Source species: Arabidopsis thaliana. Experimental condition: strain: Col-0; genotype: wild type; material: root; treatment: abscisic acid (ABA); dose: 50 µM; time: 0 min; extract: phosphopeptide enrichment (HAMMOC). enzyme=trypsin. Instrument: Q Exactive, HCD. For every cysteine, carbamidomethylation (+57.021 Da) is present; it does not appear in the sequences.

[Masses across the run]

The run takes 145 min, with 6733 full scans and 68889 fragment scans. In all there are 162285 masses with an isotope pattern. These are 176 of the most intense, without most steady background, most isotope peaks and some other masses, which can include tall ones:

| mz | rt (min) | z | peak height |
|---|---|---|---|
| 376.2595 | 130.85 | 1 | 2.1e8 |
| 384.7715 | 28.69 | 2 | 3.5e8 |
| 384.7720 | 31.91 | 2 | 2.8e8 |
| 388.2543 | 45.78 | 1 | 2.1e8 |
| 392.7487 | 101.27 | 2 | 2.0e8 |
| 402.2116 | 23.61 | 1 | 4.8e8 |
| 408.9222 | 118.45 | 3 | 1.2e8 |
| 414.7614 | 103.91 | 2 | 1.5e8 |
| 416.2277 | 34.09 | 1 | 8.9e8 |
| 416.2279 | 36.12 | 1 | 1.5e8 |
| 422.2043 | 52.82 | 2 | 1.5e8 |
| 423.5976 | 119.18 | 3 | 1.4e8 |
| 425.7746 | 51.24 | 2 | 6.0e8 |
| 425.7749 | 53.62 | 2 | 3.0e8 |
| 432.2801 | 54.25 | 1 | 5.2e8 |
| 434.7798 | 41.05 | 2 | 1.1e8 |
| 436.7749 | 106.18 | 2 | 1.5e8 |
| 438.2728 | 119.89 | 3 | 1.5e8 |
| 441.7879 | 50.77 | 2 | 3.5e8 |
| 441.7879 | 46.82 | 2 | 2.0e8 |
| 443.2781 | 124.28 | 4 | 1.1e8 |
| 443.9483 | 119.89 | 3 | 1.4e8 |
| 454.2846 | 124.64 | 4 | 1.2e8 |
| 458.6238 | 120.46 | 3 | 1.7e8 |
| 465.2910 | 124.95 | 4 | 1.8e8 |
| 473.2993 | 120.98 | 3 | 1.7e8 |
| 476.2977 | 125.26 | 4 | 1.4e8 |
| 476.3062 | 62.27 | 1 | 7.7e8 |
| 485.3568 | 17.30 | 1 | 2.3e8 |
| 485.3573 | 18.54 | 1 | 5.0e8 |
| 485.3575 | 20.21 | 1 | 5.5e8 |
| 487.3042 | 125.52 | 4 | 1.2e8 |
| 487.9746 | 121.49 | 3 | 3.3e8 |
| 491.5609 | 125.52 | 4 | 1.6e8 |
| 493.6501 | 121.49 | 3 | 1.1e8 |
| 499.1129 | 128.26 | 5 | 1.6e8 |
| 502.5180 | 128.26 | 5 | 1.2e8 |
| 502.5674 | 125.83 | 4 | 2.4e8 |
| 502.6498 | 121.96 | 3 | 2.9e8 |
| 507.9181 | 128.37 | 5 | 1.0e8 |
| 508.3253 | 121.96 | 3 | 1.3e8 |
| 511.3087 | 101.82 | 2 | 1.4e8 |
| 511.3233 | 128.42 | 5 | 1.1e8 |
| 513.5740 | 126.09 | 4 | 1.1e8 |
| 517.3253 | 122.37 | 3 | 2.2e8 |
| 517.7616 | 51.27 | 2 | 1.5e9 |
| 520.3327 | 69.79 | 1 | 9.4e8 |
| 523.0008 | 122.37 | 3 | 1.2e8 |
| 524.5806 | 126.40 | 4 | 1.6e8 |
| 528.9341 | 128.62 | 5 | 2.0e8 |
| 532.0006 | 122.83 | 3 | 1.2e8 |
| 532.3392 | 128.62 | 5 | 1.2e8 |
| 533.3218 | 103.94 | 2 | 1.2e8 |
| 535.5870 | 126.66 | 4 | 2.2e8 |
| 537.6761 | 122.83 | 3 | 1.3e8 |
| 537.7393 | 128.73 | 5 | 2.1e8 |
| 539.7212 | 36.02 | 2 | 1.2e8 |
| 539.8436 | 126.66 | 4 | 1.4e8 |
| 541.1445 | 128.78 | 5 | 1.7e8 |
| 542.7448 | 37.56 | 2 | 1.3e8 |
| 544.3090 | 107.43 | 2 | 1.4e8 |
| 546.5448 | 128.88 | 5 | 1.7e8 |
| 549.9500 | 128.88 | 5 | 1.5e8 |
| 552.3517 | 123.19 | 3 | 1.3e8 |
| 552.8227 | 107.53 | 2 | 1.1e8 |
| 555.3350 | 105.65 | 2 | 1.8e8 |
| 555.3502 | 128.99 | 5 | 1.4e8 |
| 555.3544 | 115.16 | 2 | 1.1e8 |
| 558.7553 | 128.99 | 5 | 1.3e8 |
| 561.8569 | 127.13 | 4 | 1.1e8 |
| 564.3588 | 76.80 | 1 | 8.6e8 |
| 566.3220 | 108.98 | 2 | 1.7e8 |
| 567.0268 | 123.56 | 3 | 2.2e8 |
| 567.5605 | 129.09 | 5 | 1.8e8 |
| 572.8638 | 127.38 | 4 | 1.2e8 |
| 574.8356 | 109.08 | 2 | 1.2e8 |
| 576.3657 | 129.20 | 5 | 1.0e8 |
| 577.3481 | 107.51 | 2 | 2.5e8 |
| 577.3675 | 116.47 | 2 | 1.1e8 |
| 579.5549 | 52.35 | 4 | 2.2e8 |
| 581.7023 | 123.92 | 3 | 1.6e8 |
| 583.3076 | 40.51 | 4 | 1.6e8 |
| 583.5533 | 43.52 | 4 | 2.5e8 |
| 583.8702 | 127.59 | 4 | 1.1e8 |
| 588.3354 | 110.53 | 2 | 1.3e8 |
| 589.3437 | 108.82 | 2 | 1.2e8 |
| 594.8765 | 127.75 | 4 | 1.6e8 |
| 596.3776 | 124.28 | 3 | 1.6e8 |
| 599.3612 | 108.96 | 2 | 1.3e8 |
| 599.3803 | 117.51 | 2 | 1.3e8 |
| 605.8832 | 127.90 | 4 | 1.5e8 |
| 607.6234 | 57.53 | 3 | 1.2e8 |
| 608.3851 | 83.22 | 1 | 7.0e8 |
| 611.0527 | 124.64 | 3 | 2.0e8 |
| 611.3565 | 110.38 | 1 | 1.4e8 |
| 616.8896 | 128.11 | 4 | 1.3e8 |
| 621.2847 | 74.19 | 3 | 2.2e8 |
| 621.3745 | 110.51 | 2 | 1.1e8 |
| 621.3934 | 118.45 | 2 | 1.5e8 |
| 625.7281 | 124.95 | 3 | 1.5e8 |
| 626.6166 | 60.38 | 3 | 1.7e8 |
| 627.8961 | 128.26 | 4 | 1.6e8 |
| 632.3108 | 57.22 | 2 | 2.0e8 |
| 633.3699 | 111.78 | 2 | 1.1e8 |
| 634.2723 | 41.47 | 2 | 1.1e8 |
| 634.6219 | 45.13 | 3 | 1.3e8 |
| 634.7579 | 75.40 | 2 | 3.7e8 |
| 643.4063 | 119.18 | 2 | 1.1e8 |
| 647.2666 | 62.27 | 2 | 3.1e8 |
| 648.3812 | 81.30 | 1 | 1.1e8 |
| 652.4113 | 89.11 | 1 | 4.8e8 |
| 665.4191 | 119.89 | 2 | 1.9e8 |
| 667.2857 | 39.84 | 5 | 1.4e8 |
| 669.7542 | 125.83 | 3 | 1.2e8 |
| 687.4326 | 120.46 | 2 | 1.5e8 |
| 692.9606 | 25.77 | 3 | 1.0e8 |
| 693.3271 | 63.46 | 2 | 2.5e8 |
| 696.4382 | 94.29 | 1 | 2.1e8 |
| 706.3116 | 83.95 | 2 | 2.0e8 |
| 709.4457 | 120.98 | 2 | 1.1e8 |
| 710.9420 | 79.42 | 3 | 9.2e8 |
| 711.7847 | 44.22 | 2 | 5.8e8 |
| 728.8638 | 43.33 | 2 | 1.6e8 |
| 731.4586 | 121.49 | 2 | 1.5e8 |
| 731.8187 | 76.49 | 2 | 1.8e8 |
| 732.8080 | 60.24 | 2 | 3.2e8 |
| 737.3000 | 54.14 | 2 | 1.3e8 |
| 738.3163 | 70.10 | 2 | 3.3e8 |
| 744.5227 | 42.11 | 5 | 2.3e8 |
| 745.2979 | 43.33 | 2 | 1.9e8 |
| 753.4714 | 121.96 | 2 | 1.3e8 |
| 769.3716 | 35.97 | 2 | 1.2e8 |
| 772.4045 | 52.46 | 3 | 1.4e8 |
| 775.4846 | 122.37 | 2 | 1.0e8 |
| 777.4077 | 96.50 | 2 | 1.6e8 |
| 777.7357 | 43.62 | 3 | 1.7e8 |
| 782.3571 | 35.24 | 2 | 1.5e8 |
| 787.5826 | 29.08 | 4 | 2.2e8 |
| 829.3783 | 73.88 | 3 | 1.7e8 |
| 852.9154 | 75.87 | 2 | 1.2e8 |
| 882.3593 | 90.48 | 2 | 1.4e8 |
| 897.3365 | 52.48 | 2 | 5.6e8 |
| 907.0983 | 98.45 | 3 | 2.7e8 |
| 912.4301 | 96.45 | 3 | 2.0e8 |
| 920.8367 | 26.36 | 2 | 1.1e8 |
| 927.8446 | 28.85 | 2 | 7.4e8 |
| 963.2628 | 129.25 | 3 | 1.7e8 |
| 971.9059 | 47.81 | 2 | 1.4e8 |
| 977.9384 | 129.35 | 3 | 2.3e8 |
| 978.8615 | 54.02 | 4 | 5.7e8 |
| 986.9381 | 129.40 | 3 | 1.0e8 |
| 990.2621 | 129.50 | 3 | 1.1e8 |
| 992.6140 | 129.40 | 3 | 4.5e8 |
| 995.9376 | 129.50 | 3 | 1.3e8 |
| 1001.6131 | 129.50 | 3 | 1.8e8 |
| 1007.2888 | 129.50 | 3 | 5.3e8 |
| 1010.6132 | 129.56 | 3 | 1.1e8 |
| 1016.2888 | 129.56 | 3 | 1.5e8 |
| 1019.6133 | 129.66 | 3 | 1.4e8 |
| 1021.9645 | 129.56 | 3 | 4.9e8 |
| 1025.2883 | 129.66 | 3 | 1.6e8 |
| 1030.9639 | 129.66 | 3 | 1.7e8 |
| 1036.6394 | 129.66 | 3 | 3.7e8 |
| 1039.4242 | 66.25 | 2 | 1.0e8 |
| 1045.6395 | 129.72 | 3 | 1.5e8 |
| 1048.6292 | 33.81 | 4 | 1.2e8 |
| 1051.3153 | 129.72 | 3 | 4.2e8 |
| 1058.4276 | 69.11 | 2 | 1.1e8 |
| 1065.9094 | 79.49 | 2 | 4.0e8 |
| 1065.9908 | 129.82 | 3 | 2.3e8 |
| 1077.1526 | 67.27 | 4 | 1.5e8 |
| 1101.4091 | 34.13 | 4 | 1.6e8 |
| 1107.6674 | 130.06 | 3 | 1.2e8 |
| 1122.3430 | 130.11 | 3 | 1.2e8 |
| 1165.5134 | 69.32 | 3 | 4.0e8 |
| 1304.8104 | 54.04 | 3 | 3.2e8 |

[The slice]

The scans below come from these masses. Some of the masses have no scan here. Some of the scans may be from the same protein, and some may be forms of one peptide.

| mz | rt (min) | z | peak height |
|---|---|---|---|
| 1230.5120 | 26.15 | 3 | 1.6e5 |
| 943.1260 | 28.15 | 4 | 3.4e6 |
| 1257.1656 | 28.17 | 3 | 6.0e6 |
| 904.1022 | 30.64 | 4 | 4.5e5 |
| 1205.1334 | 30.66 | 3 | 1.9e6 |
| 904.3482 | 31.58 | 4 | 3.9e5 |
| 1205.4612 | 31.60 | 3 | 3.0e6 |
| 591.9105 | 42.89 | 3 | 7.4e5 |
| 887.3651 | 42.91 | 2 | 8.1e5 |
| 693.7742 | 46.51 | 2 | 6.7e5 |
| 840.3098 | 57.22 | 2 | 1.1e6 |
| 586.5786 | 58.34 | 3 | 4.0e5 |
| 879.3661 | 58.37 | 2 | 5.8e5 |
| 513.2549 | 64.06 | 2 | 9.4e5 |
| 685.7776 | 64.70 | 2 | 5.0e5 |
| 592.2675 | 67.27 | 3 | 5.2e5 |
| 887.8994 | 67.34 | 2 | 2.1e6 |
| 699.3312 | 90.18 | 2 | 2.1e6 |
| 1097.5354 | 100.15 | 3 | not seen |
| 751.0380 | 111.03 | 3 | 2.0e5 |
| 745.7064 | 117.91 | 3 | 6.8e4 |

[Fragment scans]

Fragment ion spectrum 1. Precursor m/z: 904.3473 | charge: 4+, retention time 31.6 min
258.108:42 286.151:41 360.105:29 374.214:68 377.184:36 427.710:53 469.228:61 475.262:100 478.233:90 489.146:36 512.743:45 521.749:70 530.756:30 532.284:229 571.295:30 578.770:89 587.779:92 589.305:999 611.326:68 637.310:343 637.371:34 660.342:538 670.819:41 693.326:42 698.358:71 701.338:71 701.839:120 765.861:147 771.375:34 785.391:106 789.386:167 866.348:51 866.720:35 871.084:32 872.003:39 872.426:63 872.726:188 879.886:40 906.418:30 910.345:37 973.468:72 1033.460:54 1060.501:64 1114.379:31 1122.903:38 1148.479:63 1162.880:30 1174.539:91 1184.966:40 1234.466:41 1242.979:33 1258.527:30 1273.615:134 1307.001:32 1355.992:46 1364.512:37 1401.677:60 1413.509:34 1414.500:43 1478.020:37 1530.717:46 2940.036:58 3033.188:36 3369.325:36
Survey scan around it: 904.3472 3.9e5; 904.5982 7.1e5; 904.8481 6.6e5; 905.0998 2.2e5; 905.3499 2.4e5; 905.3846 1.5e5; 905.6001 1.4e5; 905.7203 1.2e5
Match: RPAASGASSSTSNVQEN[Deamidated]GS[Phospho]GS[Phospho]EDEDEDEAGGTQAR - good, 90%
Fragment annotation: {"int. QE": 258.108, "y6-H2O++": 286.151, "int. DED": 360.105, "y3": 374.214, "b10-H2O++": 427.710, "y4": 475.262, "b11-H2O++": 478.233, "int. EDED": 489.146, "b12-H2O++": 521.749, "b12++": 530.756, "y5": 532.284, "y6-H2O": 571.295, "b13-H2O++": 578.770, "b13++": 587.779, "y6": 589.305, "b7": 611.326, "b14++": 637.310, "y7": 660.342, "b8": 698.358, "b15++": 701.338, "b15++ iso1": 701.839, "b16++": 765.861, "y8-H2O": 771.375, "b9": 785.391, "y8": 789.386, "b10": 872.426, "b11": 973.468, "y10": 1033.460, "b12": 1060.501, "y11": 1148.479, "y21-NH3++": 1162.880, "b13": 1174.539, "b24-H3PO4++": 1184.966, "b14": 1273.615, "b26-H3PO4++": 1307.001, "b26++": 1355.992, "b27-H3PO4++": 1364.512, "b15": 1401.677, "b27++": 1413.509, "b28++": 1478.020, "b16": 1530.717}

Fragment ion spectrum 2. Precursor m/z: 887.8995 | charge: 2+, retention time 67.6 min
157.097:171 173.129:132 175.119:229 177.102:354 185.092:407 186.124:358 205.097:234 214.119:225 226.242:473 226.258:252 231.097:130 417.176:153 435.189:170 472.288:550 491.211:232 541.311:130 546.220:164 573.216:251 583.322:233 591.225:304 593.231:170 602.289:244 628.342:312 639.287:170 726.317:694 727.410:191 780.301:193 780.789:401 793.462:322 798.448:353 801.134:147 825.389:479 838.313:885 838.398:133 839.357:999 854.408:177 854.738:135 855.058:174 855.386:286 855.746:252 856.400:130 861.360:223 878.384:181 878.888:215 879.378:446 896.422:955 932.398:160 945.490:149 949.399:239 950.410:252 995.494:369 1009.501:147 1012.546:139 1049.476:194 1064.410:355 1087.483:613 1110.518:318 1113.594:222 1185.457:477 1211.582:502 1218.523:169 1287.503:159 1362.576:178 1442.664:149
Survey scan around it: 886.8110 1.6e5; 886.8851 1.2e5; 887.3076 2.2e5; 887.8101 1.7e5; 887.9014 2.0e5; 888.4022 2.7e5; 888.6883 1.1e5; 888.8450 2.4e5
Match: GFETETDVAVSS[Phospho]PVTR - firm, 98%
Fragment annotation: {"y1": 175.119, "a2": 177.102, "b2": 205.097, "int. ET": 231.097, "b4-H2O": 417.176, "b4": 435.189, "y4": 472.288, "y5-H3PO4": 541.311, "b5-H2O": 546.220, "y6-H3PO4": 628.342, "y5": 639.287, "y6": 726.317, "y7-H3PO4": 727.410, "b7": 780.301, "y8-H3PO4": 798.448, "y7": 825.389, "b8-H2O": 861.360, "p-H2O++": 878.888, "b8": 879.378, "y8": 896.422, "b9-H2O": 932.398, "b9": 950.410, "y9": 995.494, "y10-H3PO4": 1012.546, "b10": 1049.476, "y10": 1110.518, "y11-H3PO4": 1113.594, "y11": 1211.582}

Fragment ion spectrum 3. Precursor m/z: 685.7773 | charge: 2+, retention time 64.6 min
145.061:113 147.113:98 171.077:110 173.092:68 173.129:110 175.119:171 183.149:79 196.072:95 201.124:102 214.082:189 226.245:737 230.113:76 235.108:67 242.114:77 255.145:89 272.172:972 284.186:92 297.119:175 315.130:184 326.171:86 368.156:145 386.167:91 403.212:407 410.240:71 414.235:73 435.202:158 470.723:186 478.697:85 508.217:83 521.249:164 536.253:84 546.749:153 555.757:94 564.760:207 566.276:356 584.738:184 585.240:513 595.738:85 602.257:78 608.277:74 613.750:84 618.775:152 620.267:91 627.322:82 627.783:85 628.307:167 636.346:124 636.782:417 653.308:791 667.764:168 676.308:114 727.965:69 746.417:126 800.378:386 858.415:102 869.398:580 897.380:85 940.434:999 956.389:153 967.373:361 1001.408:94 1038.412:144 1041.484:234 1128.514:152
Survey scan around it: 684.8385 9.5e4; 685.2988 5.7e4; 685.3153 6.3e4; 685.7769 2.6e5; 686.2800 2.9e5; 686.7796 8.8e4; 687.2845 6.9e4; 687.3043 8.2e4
Match: GSSTAS[Phospho]FSYMPR - firm, 99%
Fragment annotation: {"b2": 145.061, "int. TA": 173.092, "y1": 175.119, "b3-H2O": 214.082, "int. FS": 235.108, "y2-NH3": 255.145, "y2": 272.172, "b4-H2O": 315.130, "b5-H2O": 386.167, "y3": 403.212, "y7-H3PO4++": 435.202, "y8-H3PO4++": 470.723, "y9-H3PO4++": 521.249, "y10-H3PO4++": 564.760, "y4": 566.276, "y11-H3PO4++": 608.277, "y10++": 613.750, "b7-H3PO4": 620.267, "p-H3PO4++": 636.782, "y5": 653.308, "y6": 800.378, "y7-H3PO4": 869.398, "y8-H3PO4": 940.434, "y7": 967.373, "b10-H3PO4": 1001.408, "y8": 1038.412, "y9-H3PO4": 1041.484, "y10-H3PO4": 1128.514}

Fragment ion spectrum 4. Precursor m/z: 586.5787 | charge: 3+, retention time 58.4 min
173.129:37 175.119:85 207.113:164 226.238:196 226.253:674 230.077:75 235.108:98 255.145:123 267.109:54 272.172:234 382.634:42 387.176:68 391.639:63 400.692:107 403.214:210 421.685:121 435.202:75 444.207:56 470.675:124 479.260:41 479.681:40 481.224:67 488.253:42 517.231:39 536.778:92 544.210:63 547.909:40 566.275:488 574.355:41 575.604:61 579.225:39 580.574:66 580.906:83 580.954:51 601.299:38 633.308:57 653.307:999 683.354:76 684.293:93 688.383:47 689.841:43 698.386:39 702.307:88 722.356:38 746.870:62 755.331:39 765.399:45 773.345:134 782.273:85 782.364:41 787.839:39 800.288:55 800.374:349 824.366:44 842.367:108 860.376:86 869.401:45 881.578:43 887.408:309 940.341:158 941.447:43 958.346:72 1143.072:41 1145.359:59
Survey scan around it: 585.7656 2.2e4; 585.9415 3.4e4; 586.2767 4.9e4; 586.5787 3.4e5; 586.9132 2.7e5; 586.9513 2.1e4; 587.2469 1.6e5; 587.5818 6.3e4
Relative to scan 3, this peptide measures about 387.17 Da heavier. Recurring here: scan 3's y1, y2, y3, y4, y5 and y6.
Match: DGSKGS[Phospho]STASFSYMPR - tentative, 50%; else DGS[Phospho]KGSSTASFSYMPR - speculative, 35%; else DGSKGSS[Phospho]TASFSYMPR - speculative, 10%
Positional isomers that this scan does not fully resolve.
Fragment annotation for the first candidate: {"y1": 175.119, "int. SF-CO": 207.113, "int. SF": 235.108, "y2-NH3": 255.145, "y2": 272.172, "b9-H3PO4++": 387.176, "b8-H2O++": 391.639, "y6++": 400.692, "y3": 403.214, "y7-H2O++": 435.202, "y7++": 444.207, "b10-H2O++": 470.675, "b10++": 479.681, "b11-H2O++": 544.210, "y4": 566.275, "p-H2O+++": 580.574, "p-NH3+++": 580.906, "y5": 653.307, "b8-H3PO4": 702.307, "b9-H3PO4": 773.345, "b8-H2O": 782.273, "y6-H2O": 782.364, "b8": 800.288, "y6": 800.374, "b10-H3PO4": 860.376, "y7-H2O": 869.401, "y7": 887.408, "b10-H2O": 940.341, "b10": 958.346}

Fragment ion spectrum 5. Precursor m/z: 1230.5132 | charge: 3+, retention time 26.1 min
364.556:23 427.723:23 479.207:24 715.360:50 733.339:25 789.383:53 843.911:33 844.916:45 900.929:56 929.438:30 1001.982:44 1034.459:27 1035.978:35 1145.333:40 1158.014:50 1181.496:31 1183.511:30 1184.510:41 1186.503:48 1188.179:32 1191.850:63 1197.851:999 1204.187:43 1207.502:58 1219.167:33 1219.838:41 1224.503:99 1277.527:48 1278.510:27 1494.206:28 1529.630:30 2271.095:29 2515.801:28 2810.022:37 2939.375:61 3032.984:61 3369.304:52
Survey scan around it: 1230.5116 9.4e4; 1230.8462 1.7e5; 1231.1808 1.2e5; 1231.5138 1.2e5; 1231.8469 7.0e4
Match: RRPAASGASSSTSNVQENGSGS[Phospho]EDEDEDEAGGTQAR - tentative, 40%; else RRPAASGASSSTSNVQENGS[Phospho]GSEDEDEDEAGGTQAR - speculative, 15%
Positional isomers that this scan does not fully resolve.
Fragment annotation for the first candidate: {"b15++": 715.360, "y8": 789.383, "b17++": 843.911, "b18++": 900.929, "b19++": 929.438, "b22-H3PO4++": 1035.978, "b24-H3PO4++": 1158.014, "p-H3PO4+++": 1197.851, "p-H2O+++": 1224.503, "y12": 1277.527}

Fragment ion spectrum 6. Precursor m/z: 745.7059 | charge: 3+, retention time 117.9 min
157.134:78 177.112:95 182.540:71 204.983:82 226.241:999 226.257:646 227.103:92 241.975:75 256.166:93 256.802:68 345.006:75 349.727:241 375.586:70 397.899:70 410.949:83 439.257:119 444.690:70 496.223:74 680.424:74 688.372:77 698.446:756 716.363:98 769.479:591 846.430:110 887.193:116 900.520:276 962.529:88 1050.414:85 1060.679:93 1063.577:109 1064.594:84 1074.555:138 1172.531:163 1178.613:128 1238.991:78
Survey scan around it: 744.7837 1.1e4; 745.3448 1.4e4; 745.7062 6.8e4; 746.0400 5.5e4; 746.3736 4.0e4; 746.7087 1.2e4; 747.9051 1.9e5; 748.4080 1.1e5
Match: ALAYS[Phospho]TVGTLDYMAPEVLLK - tentative, 55%; else ALAYST[Phospho]VGTLDYMAPEVLLK - speculative, 20%; else ALAYSTVGT[Phospho]LDYMAPEVLLK - speculative, 10%
Positional isomers that this scan does not fully resolve.
Fragment annotation for the first candidate: {"a2": 157.134, "int. PE": 227.103, "b3": 256.166, "y6++": 349.727, "int. PEVL": 439.257, "y6-H2O": 680.424, "b7-H3PO4": 688.372, "y6": 698.446, "y7": 769.479, "b9-H3PO4": 846.430, "y8": 900.520, "y9": 1063.577, "b11-H3PO4": 1074.555, "b11": 1172.531, "y10": 1178.613}

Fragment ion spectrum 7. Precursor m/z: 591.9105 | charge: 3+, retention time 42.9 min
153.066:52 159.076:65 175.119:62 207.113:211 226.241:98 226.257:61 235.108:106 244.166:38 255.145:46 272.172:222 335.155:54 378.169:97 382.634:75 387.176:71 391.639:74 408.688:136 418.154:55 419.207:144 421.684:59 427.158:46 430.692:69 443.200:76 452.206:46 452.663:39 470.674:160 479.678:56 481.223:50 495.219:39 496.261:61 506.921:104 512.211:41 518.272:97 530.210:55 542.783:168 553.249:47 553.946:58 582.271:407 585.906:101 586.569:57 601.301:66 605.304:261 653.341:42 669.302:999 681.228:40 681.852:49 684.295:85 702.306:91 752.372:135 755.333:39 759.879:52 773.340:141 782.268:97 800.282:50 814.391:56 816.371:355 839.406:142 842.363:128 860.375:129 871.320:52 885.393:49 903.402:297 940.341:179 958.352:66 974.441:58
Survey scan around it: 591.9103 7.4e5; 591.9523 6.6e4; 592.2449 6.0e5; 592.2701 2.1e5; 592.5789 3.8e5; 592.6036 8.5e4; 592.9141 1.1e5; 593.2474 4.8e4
Match: DGS[Phospho]KGSSTASFSYM[Oxidation]PR - tentative, 45%; else DGSKGS[Phospho]STASFSYM[Oxidation]PR - tentative, 45%; else DGSKGSS[Phospho]TASFSYM[Oxidation]PR - speculative, 10%
Positional isomers that this scan does not fully resolve.
Fragment annotation for the first candidate: {"int. AS": 159.076, "y1": 175.119, "int. SF-CO": 207.113, "int. SF": 235.108, "y2-NH3": 255.145, "y2": 272.172, "y5++": 335.155, "b9-H3PO4++": 387.176, "b8-H2O++": 391.639, "y6++": 408.688, "y3": 419.207, "b9-H2O++": 427.158, "b10-H3PO4++": 430.692, "y7-H2O++": 443.200, "y7++": 452.206, "b10-H2O++": 470.674, "b10++": 479.678, "y4-CH4SO": 518.272, "y4": 582.271, "p-H2O+++": 585.906, "y5-CH4SO": 605.304, "y5": 669.302, "b7-H2O": 681.228, "b8-H3PO4": 702.306, "y6-CH4SO": 752.372, "b9-H3PO4": 773.340, "b8-H2O": 782.268, "b8": 800.282, "y6": 816.371, "y7-CH4SO": 839.406, "b10-H3PO4": 860.375, "b9": 871.320, "y7-H2O": 885.393, "y7": 903.402, "b10-H2O": 940.341, "b10": 958.352, "y8": 974.441}

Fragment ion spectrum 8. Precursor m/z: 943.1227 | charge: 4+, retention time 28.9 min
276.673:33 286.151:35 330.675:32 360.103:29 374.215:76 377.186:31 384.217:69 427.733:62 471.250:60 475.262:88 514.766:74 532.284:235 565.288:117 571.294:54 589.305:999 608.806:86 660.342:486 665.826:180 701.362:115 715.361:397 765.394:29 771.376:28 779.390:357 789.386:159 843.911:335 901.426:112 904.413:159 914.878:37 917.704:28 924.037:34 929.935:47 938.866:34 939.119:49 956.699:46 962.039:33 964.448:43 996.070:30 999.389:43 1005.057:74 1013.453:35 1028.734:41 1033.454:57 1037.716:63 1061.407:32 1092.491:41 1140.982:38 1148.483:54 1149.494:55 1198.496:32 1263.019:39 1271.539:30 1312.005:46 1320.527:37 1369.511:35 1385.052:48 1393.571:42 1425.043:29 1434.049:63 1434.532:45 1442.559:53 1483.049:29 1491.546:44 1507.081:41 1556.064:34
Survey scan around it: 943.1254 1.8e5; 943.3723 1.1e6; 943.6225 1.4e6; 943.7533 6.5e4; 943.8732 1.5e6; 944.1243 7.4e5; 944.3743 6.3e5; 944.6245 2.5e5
Compared with scan 1, this peptide measures about 155.10 Da heavier. Recurring here: that scan's y3, y4, y5, y6, y7, y8, y10 and y11.
Match: RRPAASGASSSTSNVQENGS[Phospho]GS[Phospho]EDEDEDEAGGTQAR - good, 90%
Fragment annotation: {"b5++": 276.673, "y6-H2O++": 286.151, "y7++": 330.675, "int. DED": 360.103, "y3": 374.215, "b8++": 384.217, "b9++": 427.733, "b10++": 471.250, "y4": 475.262, "b11++": 514.766, "y5": 532.284, "b12++": 565.288, "y6-H2O": 571.294, "y6": 589.305, "b13++": 608.806, "y7": 660.342, "b14++": 665.826, "b15++": 715.361, "y8-H2O": 771.376, "b16++": 779.390, "y8": 789.386, "b17++": 843.911, "y9": 904.413, "p-NH3++++": 938.866, "p-NH3++++ iso1": 939.119, "y10": 1033.454, "y11": 1148.483, "y11 iso1": 1149.494, "b27-NH3++": 1425.043}

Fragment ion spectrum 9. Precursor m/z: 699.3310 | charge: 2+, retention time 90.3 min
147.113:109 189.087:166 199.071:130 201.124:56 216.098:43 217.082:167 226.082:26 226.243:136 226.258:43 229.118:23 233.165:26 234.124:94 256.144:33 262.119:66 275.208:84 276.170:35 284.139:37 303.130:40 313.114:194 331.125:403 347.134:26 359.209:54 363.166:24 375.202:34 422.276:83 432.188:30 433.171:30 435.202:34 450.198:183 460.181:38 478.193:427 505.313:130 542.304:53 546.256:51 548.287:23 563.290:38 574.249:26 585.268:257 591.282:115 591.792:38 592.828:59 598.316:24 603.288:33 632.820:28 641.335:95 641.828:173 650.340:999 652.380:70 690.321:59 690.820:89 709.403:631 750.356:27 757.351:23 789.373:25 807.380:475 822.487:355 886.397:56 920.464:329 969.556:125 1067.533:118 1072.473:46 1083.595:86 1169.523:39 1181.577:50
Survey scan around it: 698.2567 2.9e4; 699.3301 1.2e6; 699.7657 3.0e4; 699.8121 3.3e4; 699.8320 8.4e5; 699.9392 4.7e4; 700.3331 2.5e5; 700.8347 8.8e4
Match: DTNFIGFT[Phospho]FKK - firm, 99%
Fragment annotation: {"y1": 147.113, "a2": 189.087, "b2-H2O": 199.071, "int. TN": 216.098, "b2": 217.082, "int. NF-CO": 234.124, "int. NF": 262.119, "y2": 275.208, "int. FK": 276.170, "a3": 303.130, "b3-H2O": 313.114, "b3": 331.125, "int. TNF": 363.166, "int. NFI": 375.202, "y3": 422.276, "a4": 450.198, "b4-H2O": 460.181, "b4": 478.193, "y4-H3PO4": 505.313, "y9-H3PO4++": 542.304, "b5-NH3": 574.249, "b5": 591.282, "y10-H3PO4++": 592.828, "y4": 603.288, "p-H3PO4++": 650.340, "y5-H3PO4": 652.380, "p-H2O++": 690.321, "p-NH3++": 690.820, "y6-H3PO4": 709.403, "y5": 750.356, "y6-H2O": 789.373, "y6": 807.380, "y7-H3PO4": 822.487, "y7": 920.464, "y8-H3PO4": 969.556, "y8": 1067.533, "y9-H3PO4": 1083.595, "y9": 1181.577}

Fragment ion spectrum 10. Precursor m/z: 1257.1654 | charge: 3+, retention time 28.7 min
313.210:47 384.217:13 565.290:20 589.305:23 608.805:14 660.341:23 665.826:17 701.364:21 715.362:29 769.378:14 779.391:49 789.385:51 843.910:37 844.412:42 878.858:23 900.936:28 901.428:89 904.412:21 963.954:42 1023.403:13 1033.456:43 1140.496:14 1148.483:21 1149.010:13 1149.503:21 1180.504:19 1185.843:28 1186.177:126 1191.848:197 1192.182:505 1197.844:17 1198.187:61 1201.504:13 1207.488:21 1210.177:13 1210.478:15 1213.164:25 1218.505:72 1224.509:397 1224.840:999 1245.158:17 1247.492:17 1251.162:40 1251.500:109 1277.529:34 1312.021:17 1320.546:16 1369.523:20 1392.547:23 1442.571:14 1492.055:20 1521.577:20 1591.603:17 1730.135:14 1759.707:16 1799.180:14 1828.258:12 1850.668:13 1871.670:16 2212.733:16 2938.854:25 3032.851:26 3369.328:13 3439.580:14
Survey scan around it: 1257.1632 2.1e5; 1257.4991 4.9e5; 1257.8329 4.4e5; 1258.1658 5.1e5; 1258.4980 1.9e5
The same neutral mass as scan 8, in a different charge state and at about the same time. Recurring here: that scan's b16++, b17++, y6, y7, y8, y9, y10 and y11.
Match: RRPAASGASSSTSNVQENGS[Phospho]GS[Phospho]EDEDEDEAGGTQAR - firm, 99%
Fragment annotation: {"b2": 313.210, "b8++": 384.217, "b12++": 565.290, "y6": 589.305, "b13++": 608.805, "y7": 660.341, "b14++": 665.826, "b15++": 715.362, "b16++": 779.391, "y8": 789.385, "b17++": 843.910, "b17++ iso1": 844.412, "b18++": 900.936, "y9": 904.412, "b20-H3PO4++": 963.954, "y10": 1033.456, "b23-H3PO4++": 1140.496, "y11": 1148.483, "p-H3PO4+++": 1224.509, "p-H3PO4+++ iso1": 1224.840, "p-H2O+++": 1251.162, "p-NH3+++": 1251.500, "y12": 1277.529, "y13": 1392.547, "y18-H3PO4": 1871.670, "y20": 2212.733}

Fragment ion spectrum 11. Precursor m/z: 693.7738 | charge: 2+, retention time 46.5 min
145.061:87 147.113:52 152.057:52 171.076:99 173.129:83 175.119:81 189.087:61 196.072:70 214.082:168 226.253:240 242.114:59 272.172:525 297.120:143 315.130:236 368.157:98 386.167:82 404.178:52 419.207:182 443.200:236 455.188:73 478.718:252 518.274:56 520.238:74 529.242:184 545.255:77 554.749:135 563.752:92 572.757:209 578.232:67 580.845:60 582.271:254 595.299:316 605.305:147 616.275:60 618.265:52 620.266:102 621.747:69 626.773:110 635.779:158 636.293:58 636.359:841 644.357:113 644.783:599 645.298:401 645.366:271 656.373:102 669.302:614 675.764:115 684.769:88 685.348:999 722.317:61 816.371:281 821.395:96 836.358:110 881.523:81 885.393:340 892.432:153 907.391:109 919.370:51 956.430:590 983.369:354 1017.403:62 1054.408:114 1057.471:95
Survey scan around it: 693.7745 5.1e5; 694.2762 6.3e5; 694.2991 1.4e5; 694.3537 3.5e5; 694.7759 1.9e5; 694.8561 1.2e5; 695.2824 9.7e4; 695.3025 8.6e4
Against scan 3, the neutral mass is about 15.99 Da heavier. The peaks in common include that scan's b2, y1 and y2. Moved by the same mass: that scan's y3 to 419.207, y4 to 582.271, y5 to 669.302, y6 to 816.371, y7 to 983.369.
Match: GSSTAS[Phospho]FSYM[Oxidation]PR - firm, 99%
Fragment annotation: {"b2": 145.061, "int. ST-H2O": 171.076, "y1": 175.119, "int. ST": 189.087, "b3-H2O": 214.082, "y2": 272.172, "b4-H2O": 315.130, "b5-H2O": 386.167, "b5": 404.178, "y3": 419.207, "y7-H3PO4++": 443.200, "y8-H3PO4++": 478.718, "y4-CH4SO": 518.274, "y9-H3PO4++": 529.242, "y10-H3PO4++": 572.757, "y9++": 578.232, "y4": 582.271, "y5-CH4SO": 605.305, "y11-H3PO4++": 616.275, "b7-H3PO4": 620.266, "y10++": 621.747, "p-H3PO4++": 644.783, "y5": 669.302, "p-H2O++": 684.769, "y6": 816.371, "y7-H3PO4": 885.393, "y7-CH4SO": 919.370, "y8-H3PO4": 956.430, "y7": 983.369, "b10-H3PO4": 1017.403, "y8": 1054.408, "y9-H3PO4": 1057.471}

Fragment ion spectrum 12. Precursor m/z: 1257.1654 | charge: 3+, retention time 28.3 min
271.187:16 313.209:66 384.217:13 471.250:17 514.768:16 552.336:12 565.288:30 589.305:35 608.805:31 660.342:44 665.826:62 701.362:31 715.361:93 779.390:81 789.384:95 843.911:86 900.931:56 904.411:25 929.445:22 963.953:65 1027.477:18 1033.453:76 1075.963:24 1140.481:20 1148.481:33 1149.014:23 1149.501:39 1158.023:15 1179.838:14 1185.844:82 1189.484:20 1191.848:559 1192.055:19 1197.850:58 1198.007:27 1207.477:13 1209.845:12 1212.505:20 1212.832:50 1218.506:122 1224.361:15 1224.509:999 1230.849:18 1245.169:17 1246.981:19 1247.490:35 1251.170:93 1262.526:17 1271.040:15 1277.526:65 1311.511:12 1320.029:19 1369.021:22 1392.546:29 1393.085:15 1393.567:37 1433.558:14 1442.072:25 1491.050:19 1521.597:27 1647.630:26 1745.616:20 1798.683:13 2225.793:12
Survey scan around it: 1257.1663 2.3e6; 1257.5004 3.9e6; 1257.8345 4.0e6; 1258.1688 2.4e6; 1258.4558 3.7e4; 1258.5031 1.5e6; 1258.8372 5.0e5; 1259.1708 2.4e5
The same precursor as scan 10 and at about the same time. Recurring here: scan 10's y6, y7, y8, y9, y10, y11, y12 and y13.
Match: RRPAASGASSSTSNVQENGS[Phospho]GS[Phospho]EDEDEDEAGGTQAR - firm, 99%
Fragment annotation: {"b2": 313.209, "b8++": 384.217, "b10++": 471.250, "b11++": 514.768, "b5": 552.336, "b12++": 565.288, "y6": 589.305, "b13++": 608.805, "y7": 660.342, "b14++": 665.826, "b15++": 715.361, "b16++": 779.390, "y8": 789.384, "b17++": 843.911, "b18++": 900.931, "y9": 904.411, "b19++": 929.445, "b20-H3PO4++": 963.953, "y10": 1033.453, "b22-H3PO4++": 1075.963, "b23-H3PO4++": 1140.481, "y11": 1148.481, "b24-H3PO4++": 1198.007, "p-H3PO4+++": 1224.509, "b24++": 1246.981, "b24++ iso1": 1247.490, "p-H2O+++": 1251.170, "b25-H3PO4++": 1262.526, "y12": 1277.526, "b25++": 1311.511, "b26-H3PO4++": 1320.029, "b26++": 1369.021, "y13": 1392.546, "b28-H3PO4++": 1442.072, "b28++": 1491.050, "y14": 1521.597, "y16-H3PO4": 1647.630, "y16": 1745.616, "y35-NH3++": 1798.683}

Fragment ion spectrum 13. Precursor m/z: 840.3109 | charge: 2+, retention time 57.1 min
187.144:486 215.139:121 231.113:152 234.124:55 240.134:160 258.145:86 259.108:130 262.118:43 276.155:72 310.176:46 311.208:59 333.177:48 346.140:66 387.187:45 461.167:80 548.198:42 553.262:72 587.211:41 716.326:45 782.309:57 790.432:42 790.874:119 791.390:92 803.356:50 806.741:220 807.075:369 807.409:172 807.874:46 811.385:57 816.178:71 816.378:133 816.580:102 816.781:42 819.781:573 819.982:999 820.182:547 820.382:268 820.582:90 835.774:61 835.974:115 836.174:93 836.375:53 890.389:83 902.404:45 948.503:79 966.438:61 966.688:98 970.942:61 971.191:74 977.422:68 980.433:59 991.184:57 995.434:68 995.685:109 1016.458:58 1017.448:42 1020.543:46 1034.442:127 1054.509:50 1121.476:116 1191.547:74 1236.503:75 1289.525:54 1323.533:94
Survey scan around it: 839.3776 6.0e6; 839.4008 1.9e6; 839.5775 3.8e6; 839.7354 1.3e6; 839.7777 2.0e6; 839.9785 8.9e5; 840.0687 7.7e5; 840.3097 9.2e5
Match: [Acetyl]-S[Phospho]FSDSGSSSYGGEYK - good, 90%
Fragment annotation: {"b2-H3PO4": 259.108, "y2": 310.176, "b3-H3PO4": 346.140, "b4-H3PO4": 461.167, "b5-H3PO4": 548.198, "y5": 553.262, "y6": 716.326, "y7": 803.356, "y8": 890.389, "y9": 977.422, "y10": 1034.442, "y11": 1121.476, "y12": 1236.503, "y13": 1323.533}

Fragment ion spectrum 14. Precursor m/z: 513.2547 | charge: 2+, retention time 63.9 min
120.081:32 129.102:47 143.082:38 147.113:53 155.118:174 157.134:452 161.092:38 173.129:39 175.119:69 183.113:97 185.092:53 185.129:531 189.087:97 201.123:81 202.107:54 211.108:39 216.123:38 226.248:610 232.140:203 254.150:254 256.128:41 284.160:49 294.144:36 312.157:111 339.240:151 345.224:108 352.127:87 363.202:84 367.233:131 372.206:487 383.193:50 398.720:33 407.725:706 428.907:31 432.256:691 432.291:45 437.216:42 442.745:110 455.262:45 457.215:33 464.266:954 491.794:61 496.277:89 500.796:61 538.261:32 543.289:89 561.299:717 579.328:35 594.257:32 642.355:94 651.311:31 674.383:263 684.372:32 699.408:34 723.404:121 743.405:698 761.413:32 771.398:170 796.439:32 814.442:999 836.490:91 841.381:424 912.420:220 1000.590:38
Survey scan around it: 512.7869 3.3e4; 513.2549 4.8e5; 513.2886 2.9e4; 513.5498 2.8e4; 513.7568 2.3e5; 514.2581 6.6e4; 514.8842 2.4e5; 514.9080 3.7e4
Match: IAS[Phospho]LESIGR - firm, 99%
Fragment annotation: {"a2": 157.134, "int. SI-CO": 173.129, "y1": 175.119, "int. SI-H2O": 183.113, "b2": 185.129, "int. SI": 201.123, "y2": 232.140, "b3-H3PO4": 254.150, "y3": 345.224, "b3": 352.127, "b4-H3PO4": 367.233, "y7-H3PO4++": 372.206, "y8-H3PO4++": 407.725, "y4": 432.256, "p-H3PO4++": 464.266, "b5-H3PO4": 496.277, "y5-H2O": 543.289, "y5": 561.299, "b5": 594.257, "y6": 674.383, "y7-H3PO4": 743.405, "y8-H3PO4": 814.442, "y7": 841.381, "y8": 912.420}

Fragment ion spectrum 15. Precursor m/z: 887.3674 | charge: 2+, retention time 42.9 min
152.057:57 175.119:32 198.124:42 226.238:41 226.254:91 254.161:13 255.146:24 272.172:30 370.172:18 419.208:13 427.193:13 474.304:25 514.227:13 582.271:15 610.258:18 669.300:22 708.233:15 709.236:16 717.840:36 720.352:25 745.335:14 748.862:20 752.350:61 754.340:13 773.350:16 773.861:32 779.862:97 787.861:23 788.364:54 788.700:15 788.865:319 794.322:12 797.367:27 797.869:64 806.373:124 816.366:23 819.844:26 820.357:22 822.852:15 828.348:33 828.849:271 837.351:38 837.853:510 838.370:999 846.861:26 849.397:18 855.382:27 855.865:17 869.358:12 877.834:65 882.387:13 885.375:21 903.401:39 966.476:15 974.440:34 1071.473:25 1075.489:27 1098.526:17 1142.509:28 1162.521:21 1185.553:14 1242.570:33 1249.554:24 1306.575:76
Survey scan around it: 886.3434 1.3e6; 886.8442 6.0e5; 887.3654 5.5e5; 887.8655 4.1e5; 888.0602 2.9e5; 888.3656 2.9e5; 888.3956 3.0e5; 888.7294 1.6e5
Compared with scan 11, the neutral mass is about 387.19 Da heavier. Recurring here: that scan's y1, y2, y3, y4, y5 and y6.
Match: DGS[Phospho]KGSSTASFSYM[Oxidation]PR - good, 90%
Fragment annotation: {"y1": 175.119, "y2-H2O": 254.161, "y2-NH3": 255.146, "y2": 272.172, "b4-H3PO4": 370.172, "y3": 419.208, "b5-H3PO4": 427.193, "b6-H3PO4": 514.227, "y4": 582.271, "y5": 669.300, "y13++": 717.840, "y14-H3PO4++": 752.350, "b9-H3PO4": 773.350, "y6": 816.366, "p-H3PO4++": 838.370, "y7": 903.401, "y8": 974.440, "y9": 1075.489, "y10-CH4SO": 1098.526, "y10": 1162.521, "y11-CH4SO": 1185.553, "y12-CH4SO": 1242.570, "y11": 1249.554, "y12": 1306.575}

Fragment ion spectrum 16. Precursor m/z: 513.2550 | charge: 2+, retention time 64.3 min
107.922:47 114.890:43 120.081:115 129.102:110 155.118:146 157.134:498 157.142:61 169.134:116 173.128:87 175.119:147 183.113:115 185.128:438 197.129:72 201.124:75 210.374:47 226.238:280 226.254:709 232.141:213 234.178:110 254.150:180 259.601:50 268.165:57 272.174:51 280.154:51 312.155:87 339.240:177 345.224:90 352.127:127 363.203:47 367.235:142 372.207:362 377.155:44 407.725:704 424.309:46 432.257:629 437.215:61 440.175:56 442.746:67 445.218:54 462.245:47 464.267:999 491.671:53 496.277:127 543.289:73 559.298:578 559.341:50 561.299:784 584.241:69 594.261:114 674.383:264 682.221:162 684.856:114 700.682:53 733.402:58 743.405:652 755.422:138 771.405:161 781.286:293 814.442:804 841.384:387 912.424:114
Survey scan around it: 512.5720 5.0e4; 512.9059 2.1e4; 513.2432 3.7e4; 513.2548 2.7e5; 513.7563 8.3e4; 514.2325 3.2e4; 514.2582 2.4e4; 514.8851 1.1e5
The same precursor as scan 14 and at about the same time. The peaks in common include scan 14's y1, y2, y3, y4, y5, y6, y7 and y8.
Match: IAS[Phospho]LESIGR - firm, 99%
Fragment annotation: {"a2": 157.134, "int. SI-CO": 173.128, "y1": 175.119, "int. SI-H2O": 183.113, "b2": 185.128, "int. SI": 201.124, "y2": 232.141, "b3-H3PO4": 254.150, "y3": 345.224, "b3": 352.127, "b4-H3PO4": 367.235, "y7-H3PO4++": 372.207, "y8-H3PO4++": 407.725, "y4": 432.257, "p-H3PO4++": 464.267, "b5-H3PO4": 496.277, "y5-H2O": 543.289, "y5": 561.299, "y6": 674.383, "y7-H3PO4": 743.405, "y8-H3PO4": 814.442, "y7": 841.384, "y8": 912.424}

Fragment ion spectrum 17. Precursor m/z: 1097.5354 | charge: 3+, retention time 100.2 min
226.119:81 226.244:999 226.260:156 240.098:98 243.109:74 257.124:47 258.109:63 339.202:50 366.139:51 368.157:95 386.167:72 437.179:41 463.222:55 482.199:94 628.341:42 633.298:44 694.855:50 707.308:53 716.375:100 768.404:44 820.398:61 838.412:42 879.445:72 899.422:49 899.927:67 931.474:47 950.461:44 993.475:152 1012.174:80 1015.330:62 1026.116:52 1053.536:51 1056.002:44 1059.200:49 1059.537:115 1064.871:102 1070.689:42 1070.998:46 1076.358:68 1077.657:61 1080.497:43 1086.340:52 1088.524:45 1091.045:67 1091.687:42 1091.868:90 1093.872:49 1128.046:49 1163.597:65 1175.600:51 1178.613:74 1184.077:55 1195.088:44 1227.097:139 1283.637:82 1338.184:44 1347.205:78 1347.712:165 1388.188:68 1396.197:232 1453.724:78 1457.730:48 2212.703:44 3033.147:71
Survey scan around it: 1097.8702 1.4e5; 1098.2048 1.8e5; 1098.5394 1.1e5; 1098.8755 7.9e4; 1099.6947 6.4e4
Match: EQQNPQISIDNIINKS[Phospho]PQAVNYPRPSIM[Oxidation] - good, 90%
Fragment annotation: {"b2-H2O": 240.098, "b2": 258.109, "int. PQI": 339.202, "b3-H2O": 368.157, "b3": 386.167, "y4": 463.222, "b4-H2O": 482.199, "y12++": 694.855, "b6-H2O": 707.308, "y6": 716.375, "b7-H2O": 820.398, "b7": 838.412, "y7": 879.445, "y15++": 899.422, "y15++ iso1": 899.927, "y8": 993.475, "b18-NH3++": 1056.002, "p-H3PO4+++": 1064.871, "p-NH3+++": 1091.868, "y10": 1163.597, "y21++": 1227.097, "y22++": 1283.637, "y24-H3PO4++": 1347.205, "y24-H3PO4++ iso1": 1347.712, "y24++": 1396.197, "y13-H3PO4": 1457.730}

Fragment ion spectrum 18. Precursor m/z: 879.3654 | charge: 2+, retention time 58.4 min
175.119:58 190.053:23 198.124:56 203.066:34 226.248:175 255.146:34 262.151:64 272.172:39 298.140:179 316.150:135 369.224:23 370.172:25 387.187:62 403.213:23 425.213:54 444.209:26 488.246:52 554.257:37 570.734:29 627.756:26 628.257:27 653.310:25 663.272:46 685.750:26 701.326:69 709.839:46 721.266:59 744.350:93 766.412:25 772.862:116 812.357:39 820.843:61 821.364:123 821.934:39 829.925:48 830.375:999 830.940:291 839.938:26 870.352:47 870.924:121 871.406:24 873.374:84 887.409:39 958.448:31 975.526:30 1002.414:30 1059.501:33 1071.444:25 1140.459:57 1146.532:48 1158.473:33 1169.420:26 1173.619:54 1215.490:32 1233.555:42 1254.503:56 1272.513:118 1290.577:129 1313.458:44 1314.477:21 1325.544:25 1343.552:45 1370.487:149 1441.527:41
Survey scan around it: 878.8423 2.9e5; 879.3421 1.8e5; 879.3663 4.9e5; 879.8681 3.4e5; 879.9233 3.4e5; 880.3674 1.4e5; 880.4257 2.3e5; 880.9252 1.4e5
Against scan 15, this peptide measures about 16.00 Da lighter. Recurring here: scan 15's y1 and y2. Shifted by that mass: scan 15's y3 to 403.213, y5 to 653.310, y7 to 887.409, y8 to 958.448, y9 to 1059.501.
Match: DGS[Phospho]KGSSTASFSYMPR - firm, 99%
Fragment annotation: {"y1": 175.119, "y2-NH3": 255.146, "y2": 272.172, "b4-H3PO4": 370.172, "y3": 403.213, "y5": 653.310, "y13-NH3++": 701.326, "y13++": 709.839, "y14-H3PO4++": 744.350, "y15-H3PO4++": 772.862, "p-H3PO4++": 830.375, "p-H2O++": 870.352, "y7": 887.409, "y8": 958.448, "y9": 1059.501, "y10": 1146.532, "y11": 1233.555, "y12": 1290.577}

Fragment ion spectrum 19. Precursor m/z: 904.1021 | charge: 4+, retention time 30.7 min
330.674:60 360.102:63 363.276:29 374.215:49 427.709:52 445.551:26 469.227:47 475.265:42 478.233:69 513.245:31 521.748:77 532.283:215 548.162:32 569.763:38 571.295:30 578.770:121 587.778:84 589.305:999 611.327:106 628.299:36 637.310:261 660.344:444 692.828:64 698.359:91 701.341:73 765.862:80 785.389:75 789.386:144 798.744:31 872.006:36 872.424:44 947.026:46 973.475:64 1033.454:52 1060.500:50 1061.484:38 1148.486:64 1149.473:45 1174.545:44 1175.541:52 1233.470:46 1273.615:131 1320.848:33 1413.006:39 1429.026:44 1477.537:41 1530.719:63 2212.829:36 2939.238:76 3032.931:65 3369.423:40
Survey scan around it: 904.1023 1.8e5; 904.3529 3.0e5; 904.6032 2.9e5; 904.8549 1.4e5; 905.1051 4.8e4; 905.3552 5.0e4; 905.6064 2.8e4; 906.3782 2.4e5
Against scan 1, the neutral mass is about 0.98 Da lighter. Shared peaks include scan 1's y3, y4, y5, y6, y7, y8, y10 and y11. Moved by the same mass, divided by the ion's charge: that scan's b27++ to 1413.006, b28++ to 1477.537.
Match: RPAASGASSSTSNVQENGS[Phospho]GS[Phospho]EDEDEDEAGGTQAR - firm, 99%
Fragment annotation: {"y7++": 330.674, "int. DED": 360.102, "y3": 374.215, "b10-H2O++": 427.709, "y4": 475.265, "b11-H2O++": 478.233, "b12-H2O++": 521.748, "y5": 532.283, "y6-H2O": 571.295, "b13-H2O++": 578.770, "b13++": 587.778, "y6": 589.305, "b7": 611.327, "b14-H2O++": 628.299, "b14++": 637.310, "y7": 660.344, "b15-NH3++": 692.828, "b8": 698.359, "b15++": 701.341, "b16++": 765.862, "b9": 785.389, "y8": 789.386, "b10": 872.424, "b11": 973.475, "y10": 1033.454, "b12": 1060.500, "y11": 1148.486, "b13": 1174.545, "b13 iso1": 1175.541, "b24++": 1233.470, "b14": 1273.615, "b27++": 1413.006, "b28++": 1477.537, "b16": 1530.719}

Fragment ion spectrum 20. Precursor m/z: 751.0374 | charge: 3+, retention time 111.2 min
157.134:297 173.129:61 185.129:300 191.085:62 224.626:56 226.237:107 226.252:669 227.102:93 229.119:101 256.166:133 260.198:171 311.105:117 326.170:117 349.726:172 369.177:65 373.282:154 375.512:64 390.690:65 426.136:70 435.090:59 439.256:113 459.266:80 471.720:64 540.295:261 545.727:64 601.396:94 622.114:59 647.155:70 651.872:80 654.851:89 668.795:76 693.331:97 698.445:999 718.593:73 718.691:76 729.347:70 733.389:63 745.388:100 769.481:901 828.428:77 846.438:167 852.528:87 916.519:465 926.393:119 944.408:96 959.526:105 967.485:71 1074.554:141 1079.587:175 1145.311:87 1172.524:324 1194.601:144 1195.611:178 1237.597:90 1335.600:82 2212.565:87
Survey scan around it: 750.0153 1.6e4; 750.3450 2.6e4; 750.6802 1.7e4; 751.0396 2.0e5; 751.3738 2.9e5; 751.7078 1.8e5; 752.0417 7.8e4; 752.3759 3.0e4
Match: ALAYS[Phospho]TVGTLDYM[Oxidation]APEVLLK - fair, 65%; else ALAYST[Phospho]VGTLDYM[Oxidation]APEVLLK - speculative, 35%
Positional isomers that this scan does not fully resolve.
Fragment annotation for the first candidate: {"a2": 157.134, "b2": 185.129, "int. PE": 227.102, "int. LD": 229.119, "b3": 256.166, "y2": 260.198, "int. YM[Oxidation]": 311.105, "int. PEV": 326.170, "y6++": 349.726, "y3": 373.282, "int. DYM[Oxidation]": 426.136, "int. PEVL": 439.256, "y9++": 540.295, "y5": 601.396, "y6": 698.445, "y13++": 733.389, "b8-H3PO4": 745.388, "y7": 769.481, "b9-H3PO4": 846.438, "y8": 916.519, "b9-H2O": 926.393, "b9": 944.408, "b10-H3PO4": 959.526, "b11-H3PO4": 1074.554, "y9": 1079.587, "b11": 1172.524, "y10": 1194.601, "y10 iso1": 1195.611, "b12-H3PO4": 1237.597, "b12": 1335.600}

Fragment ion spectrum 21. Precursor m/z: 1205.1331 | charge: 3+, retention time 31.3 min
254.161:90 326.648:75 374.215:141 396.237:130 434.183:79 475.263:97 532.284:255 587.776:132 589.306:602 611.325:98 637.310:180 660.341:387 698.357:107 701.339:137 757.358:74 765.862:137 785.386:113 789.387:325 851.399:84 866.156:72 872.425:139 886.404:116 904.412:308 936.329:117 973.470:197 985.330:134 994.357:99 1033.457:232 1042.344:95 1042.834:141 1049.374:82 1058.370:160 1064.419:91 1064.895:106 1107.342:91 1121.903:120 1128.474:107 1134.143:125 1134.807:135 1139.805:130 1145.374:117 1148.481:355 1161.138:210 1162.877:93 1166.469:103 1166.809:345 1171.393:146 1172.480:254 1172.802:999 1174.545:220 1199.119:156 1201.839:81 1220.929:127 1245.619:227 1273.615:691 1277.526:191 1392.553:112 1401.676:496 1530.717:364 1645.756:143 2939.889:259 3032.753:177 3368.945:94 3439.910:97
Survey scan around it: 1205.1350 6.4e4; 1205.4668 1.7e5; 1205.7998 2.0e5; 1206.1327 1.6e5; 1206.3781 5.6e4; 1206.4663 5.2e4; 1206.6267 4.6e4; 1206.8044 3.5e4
The same neutral mass as scan 19, in a different charge state. Shared peaks include scan 19's y3, y4, y5, y6, y7, y8, y10 and y11.
Match: RPAASGASSSTSNVQENGS[Phospho]GS[Phospho]EDEDEDEAGGTQAR - firm, 99%
Fragment annotation: {"b2": 254.161, "y3": 374.215, "b4": 396.237, "y4": 475.263, "y5": 532.284, "b13++": 587.776, "y6": 589.306, "b7": 611.325, "b14++": 637.310, "y7": 660.341, "b8": 698.357, "b15++": 701.339, "b16++": 765.862, "b9": 785.386, "y8": 789.387, "b18++": 851.399, "b10": 872.425, "y9-H2O": 886.404, "y9": 904.412, "y18-H3PO4++": 936.329, "b11": 973.470, "y18++": 985.330, "y10": 1033.457, "y19++": 1042.344, "y21-H3PO4++": 1121.903, "y11": 1148.481, "p-H3PO4+++": 1172.480, "b13": 1174.545, "a14": 1245.619, "b14": 1273.615, "y12": 1277.526, "y13": 1392.553, "b15": 1401.676, "b16": 1530.717}

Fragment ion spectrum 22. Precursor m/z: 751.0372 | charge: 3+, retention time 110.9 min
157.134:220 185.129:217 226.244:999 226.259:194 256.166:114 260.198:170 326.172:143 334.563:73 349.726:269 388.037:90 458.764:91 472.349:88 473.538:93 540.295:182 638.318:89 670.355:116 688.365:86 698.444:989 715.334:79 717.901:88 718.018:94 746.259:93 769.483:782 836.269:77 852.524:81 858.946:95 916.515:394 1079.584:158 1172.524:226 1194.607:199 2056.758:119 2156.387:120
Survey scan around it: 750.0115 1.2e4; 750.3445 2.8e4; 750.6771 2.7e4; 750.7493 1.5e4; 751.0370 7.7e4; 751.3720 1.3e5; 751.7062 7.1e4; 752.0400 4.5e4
Match: ALAYS[Phospho]TVGTLDYM[Oxidation]APEVLLK - tentative, 60%; else ALAYST[Phospho]VGTLDYM[Oxidation]APEVLLK - speculative, 25%; else ALAYSTVGT[Phospho]LDYM[Oxidation]APEVLLK - speculative, 10%
Positional isomers that this scan does not fully resolve.
Fragment annotation for the first candidate: {"a2": 157.134, "b2": 185.129, "b3": 256.166, "y2": 260.198, "int. PEV": 326.172, "y6++": 349.726, "y8++": 458.764, "y4": 472.349, "y9++": 540.295, "b7-H3PO4": 688.365, "y6": 698.444, "y7": 769.483, "y8-CH4SO": 852.524, "y8": 916.515, "y9": 1079.584, "b11": 1172.524, "y10": 1194.607}

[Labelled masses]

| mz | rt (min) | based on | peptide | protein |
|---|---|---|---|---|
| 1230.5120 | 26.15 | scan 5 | RRPAASGASSSTSNVQENGSGS[Phospho]EDEDEDEAGGTQAR (only a guess) | At4g27120, if the peptide is right |
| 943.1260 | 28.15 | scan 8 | RRPAASGASSSTSNVQENGS[Phospho]GS[Phospho]EDEDEDEAGGTQAR | At4g27120 |
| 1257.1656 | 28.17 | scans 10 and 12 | RRPAASGASSSTSNVQENGS[Phospho]GS[Phospho]EDEDEDEAGGTQAR | At4g27120 |
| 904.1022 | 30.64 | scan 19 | RPAASGASSSTSNVQENGS[Phospho]GS[Phospho]EDEDEDEAGGTQAR | At4g27120 |
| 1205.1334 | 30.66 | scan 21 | RPAASGASSSTSNVQENGS[Phospho]GS[Phospho]EDEDEDEAGGTQAR | At4g27120 |
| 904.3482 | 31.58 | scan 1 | RPAASGASSSTSNVQEN[Deamidated]GS[Phospho]GS[Phospho]EDEDEDEAGGTQAR | At4g27120 |
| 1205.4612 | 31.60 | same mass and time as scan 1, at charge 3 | RPAASGASSSTSNVQEN[Deamidated]GS[Phospho]GS[Phospho]EDEDEDEAGGTQAR | At4g27120 |
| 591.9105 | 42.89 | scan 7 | DGS[Phospho]KGSSTASFSYM[Oxidation]PR (site uncertain) | PBL11 |
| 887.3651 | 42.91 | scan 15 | DGS[Phospho]KGSSTASFSYM[Oxidation]PR | PBL11 |
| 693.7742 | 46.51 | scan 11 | GSSTAS[Phospho]FSYM[Oxidation]PR | PBL11 |
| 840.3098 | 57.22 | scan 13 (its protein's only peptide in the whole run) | [Acetyl]-S[Phospho]FSDSGSSSYGGEYK | SEC1B (rests on one peptide) |
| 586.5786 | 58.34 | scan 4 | DGSKGS[Phospho]STASFSYMPR (site uncertain) | PBL11 |
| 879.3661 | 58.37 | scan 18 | DGS[Phospho]KGSSTASFSYMPR | PBL11 |
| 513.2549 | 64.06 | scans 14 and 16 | IAS[Phospho]LESIGR | At4g27120 |
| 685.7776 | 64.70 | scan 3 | GSSTAS[Phospho]FSYMPR | PBL11 |
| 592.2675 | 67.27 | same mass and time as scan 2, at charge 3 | GFETETDVAVSS[Phospho]PVTR | MYH9.10 |
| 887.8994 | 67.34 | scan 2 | GFETETDVAVSS[Phospho]PVTR | MYH9.10 |
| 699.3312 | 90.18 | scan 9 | DTNFIGFT[Phospho]FKK | MYH9.10 |
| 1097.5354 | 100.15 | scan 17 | EQQNPQISIDNIINKS[Phospho]PQAVNYPRPSIM[Oxidation] | PBL11 |
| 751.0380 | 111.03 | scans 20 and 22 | ALAYS[Phospho]TVGTLDYM[Oxidation]APEVLLK (site uncertain) | MYH9.10 |
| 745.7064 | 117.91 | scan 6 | ALAYS[Phospho]TVGTLDYMAPEVLLK (site uncertain) | MYH9.10 |

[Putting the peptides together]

- Scans 1, 8, 10, 12, 14, 16, 19 and 21: 3 peptides of DDRGK domain-containing protein 1 (At4g27120, Q94C53). These scans cover residues 58-93 and 222-230 of its 298 residues. Scan 5 may belong here too.
- Scans 2, 6, 9, 20 and 22: 3 peptides of non-specific serine/threonine protein kinase (MYH9.10, F4KFD4). These scans cover residues 15-30, 299-318 and 459-469 of its 516 residues.
- Scans 3, 4, 7, 11, 15, 17 and 18: 3 peptides of Probable serine/threonine-protein kinase PBL11 (PBL11, P43293). These scans cover residues 27-42 and 362-389 of its 389 residues.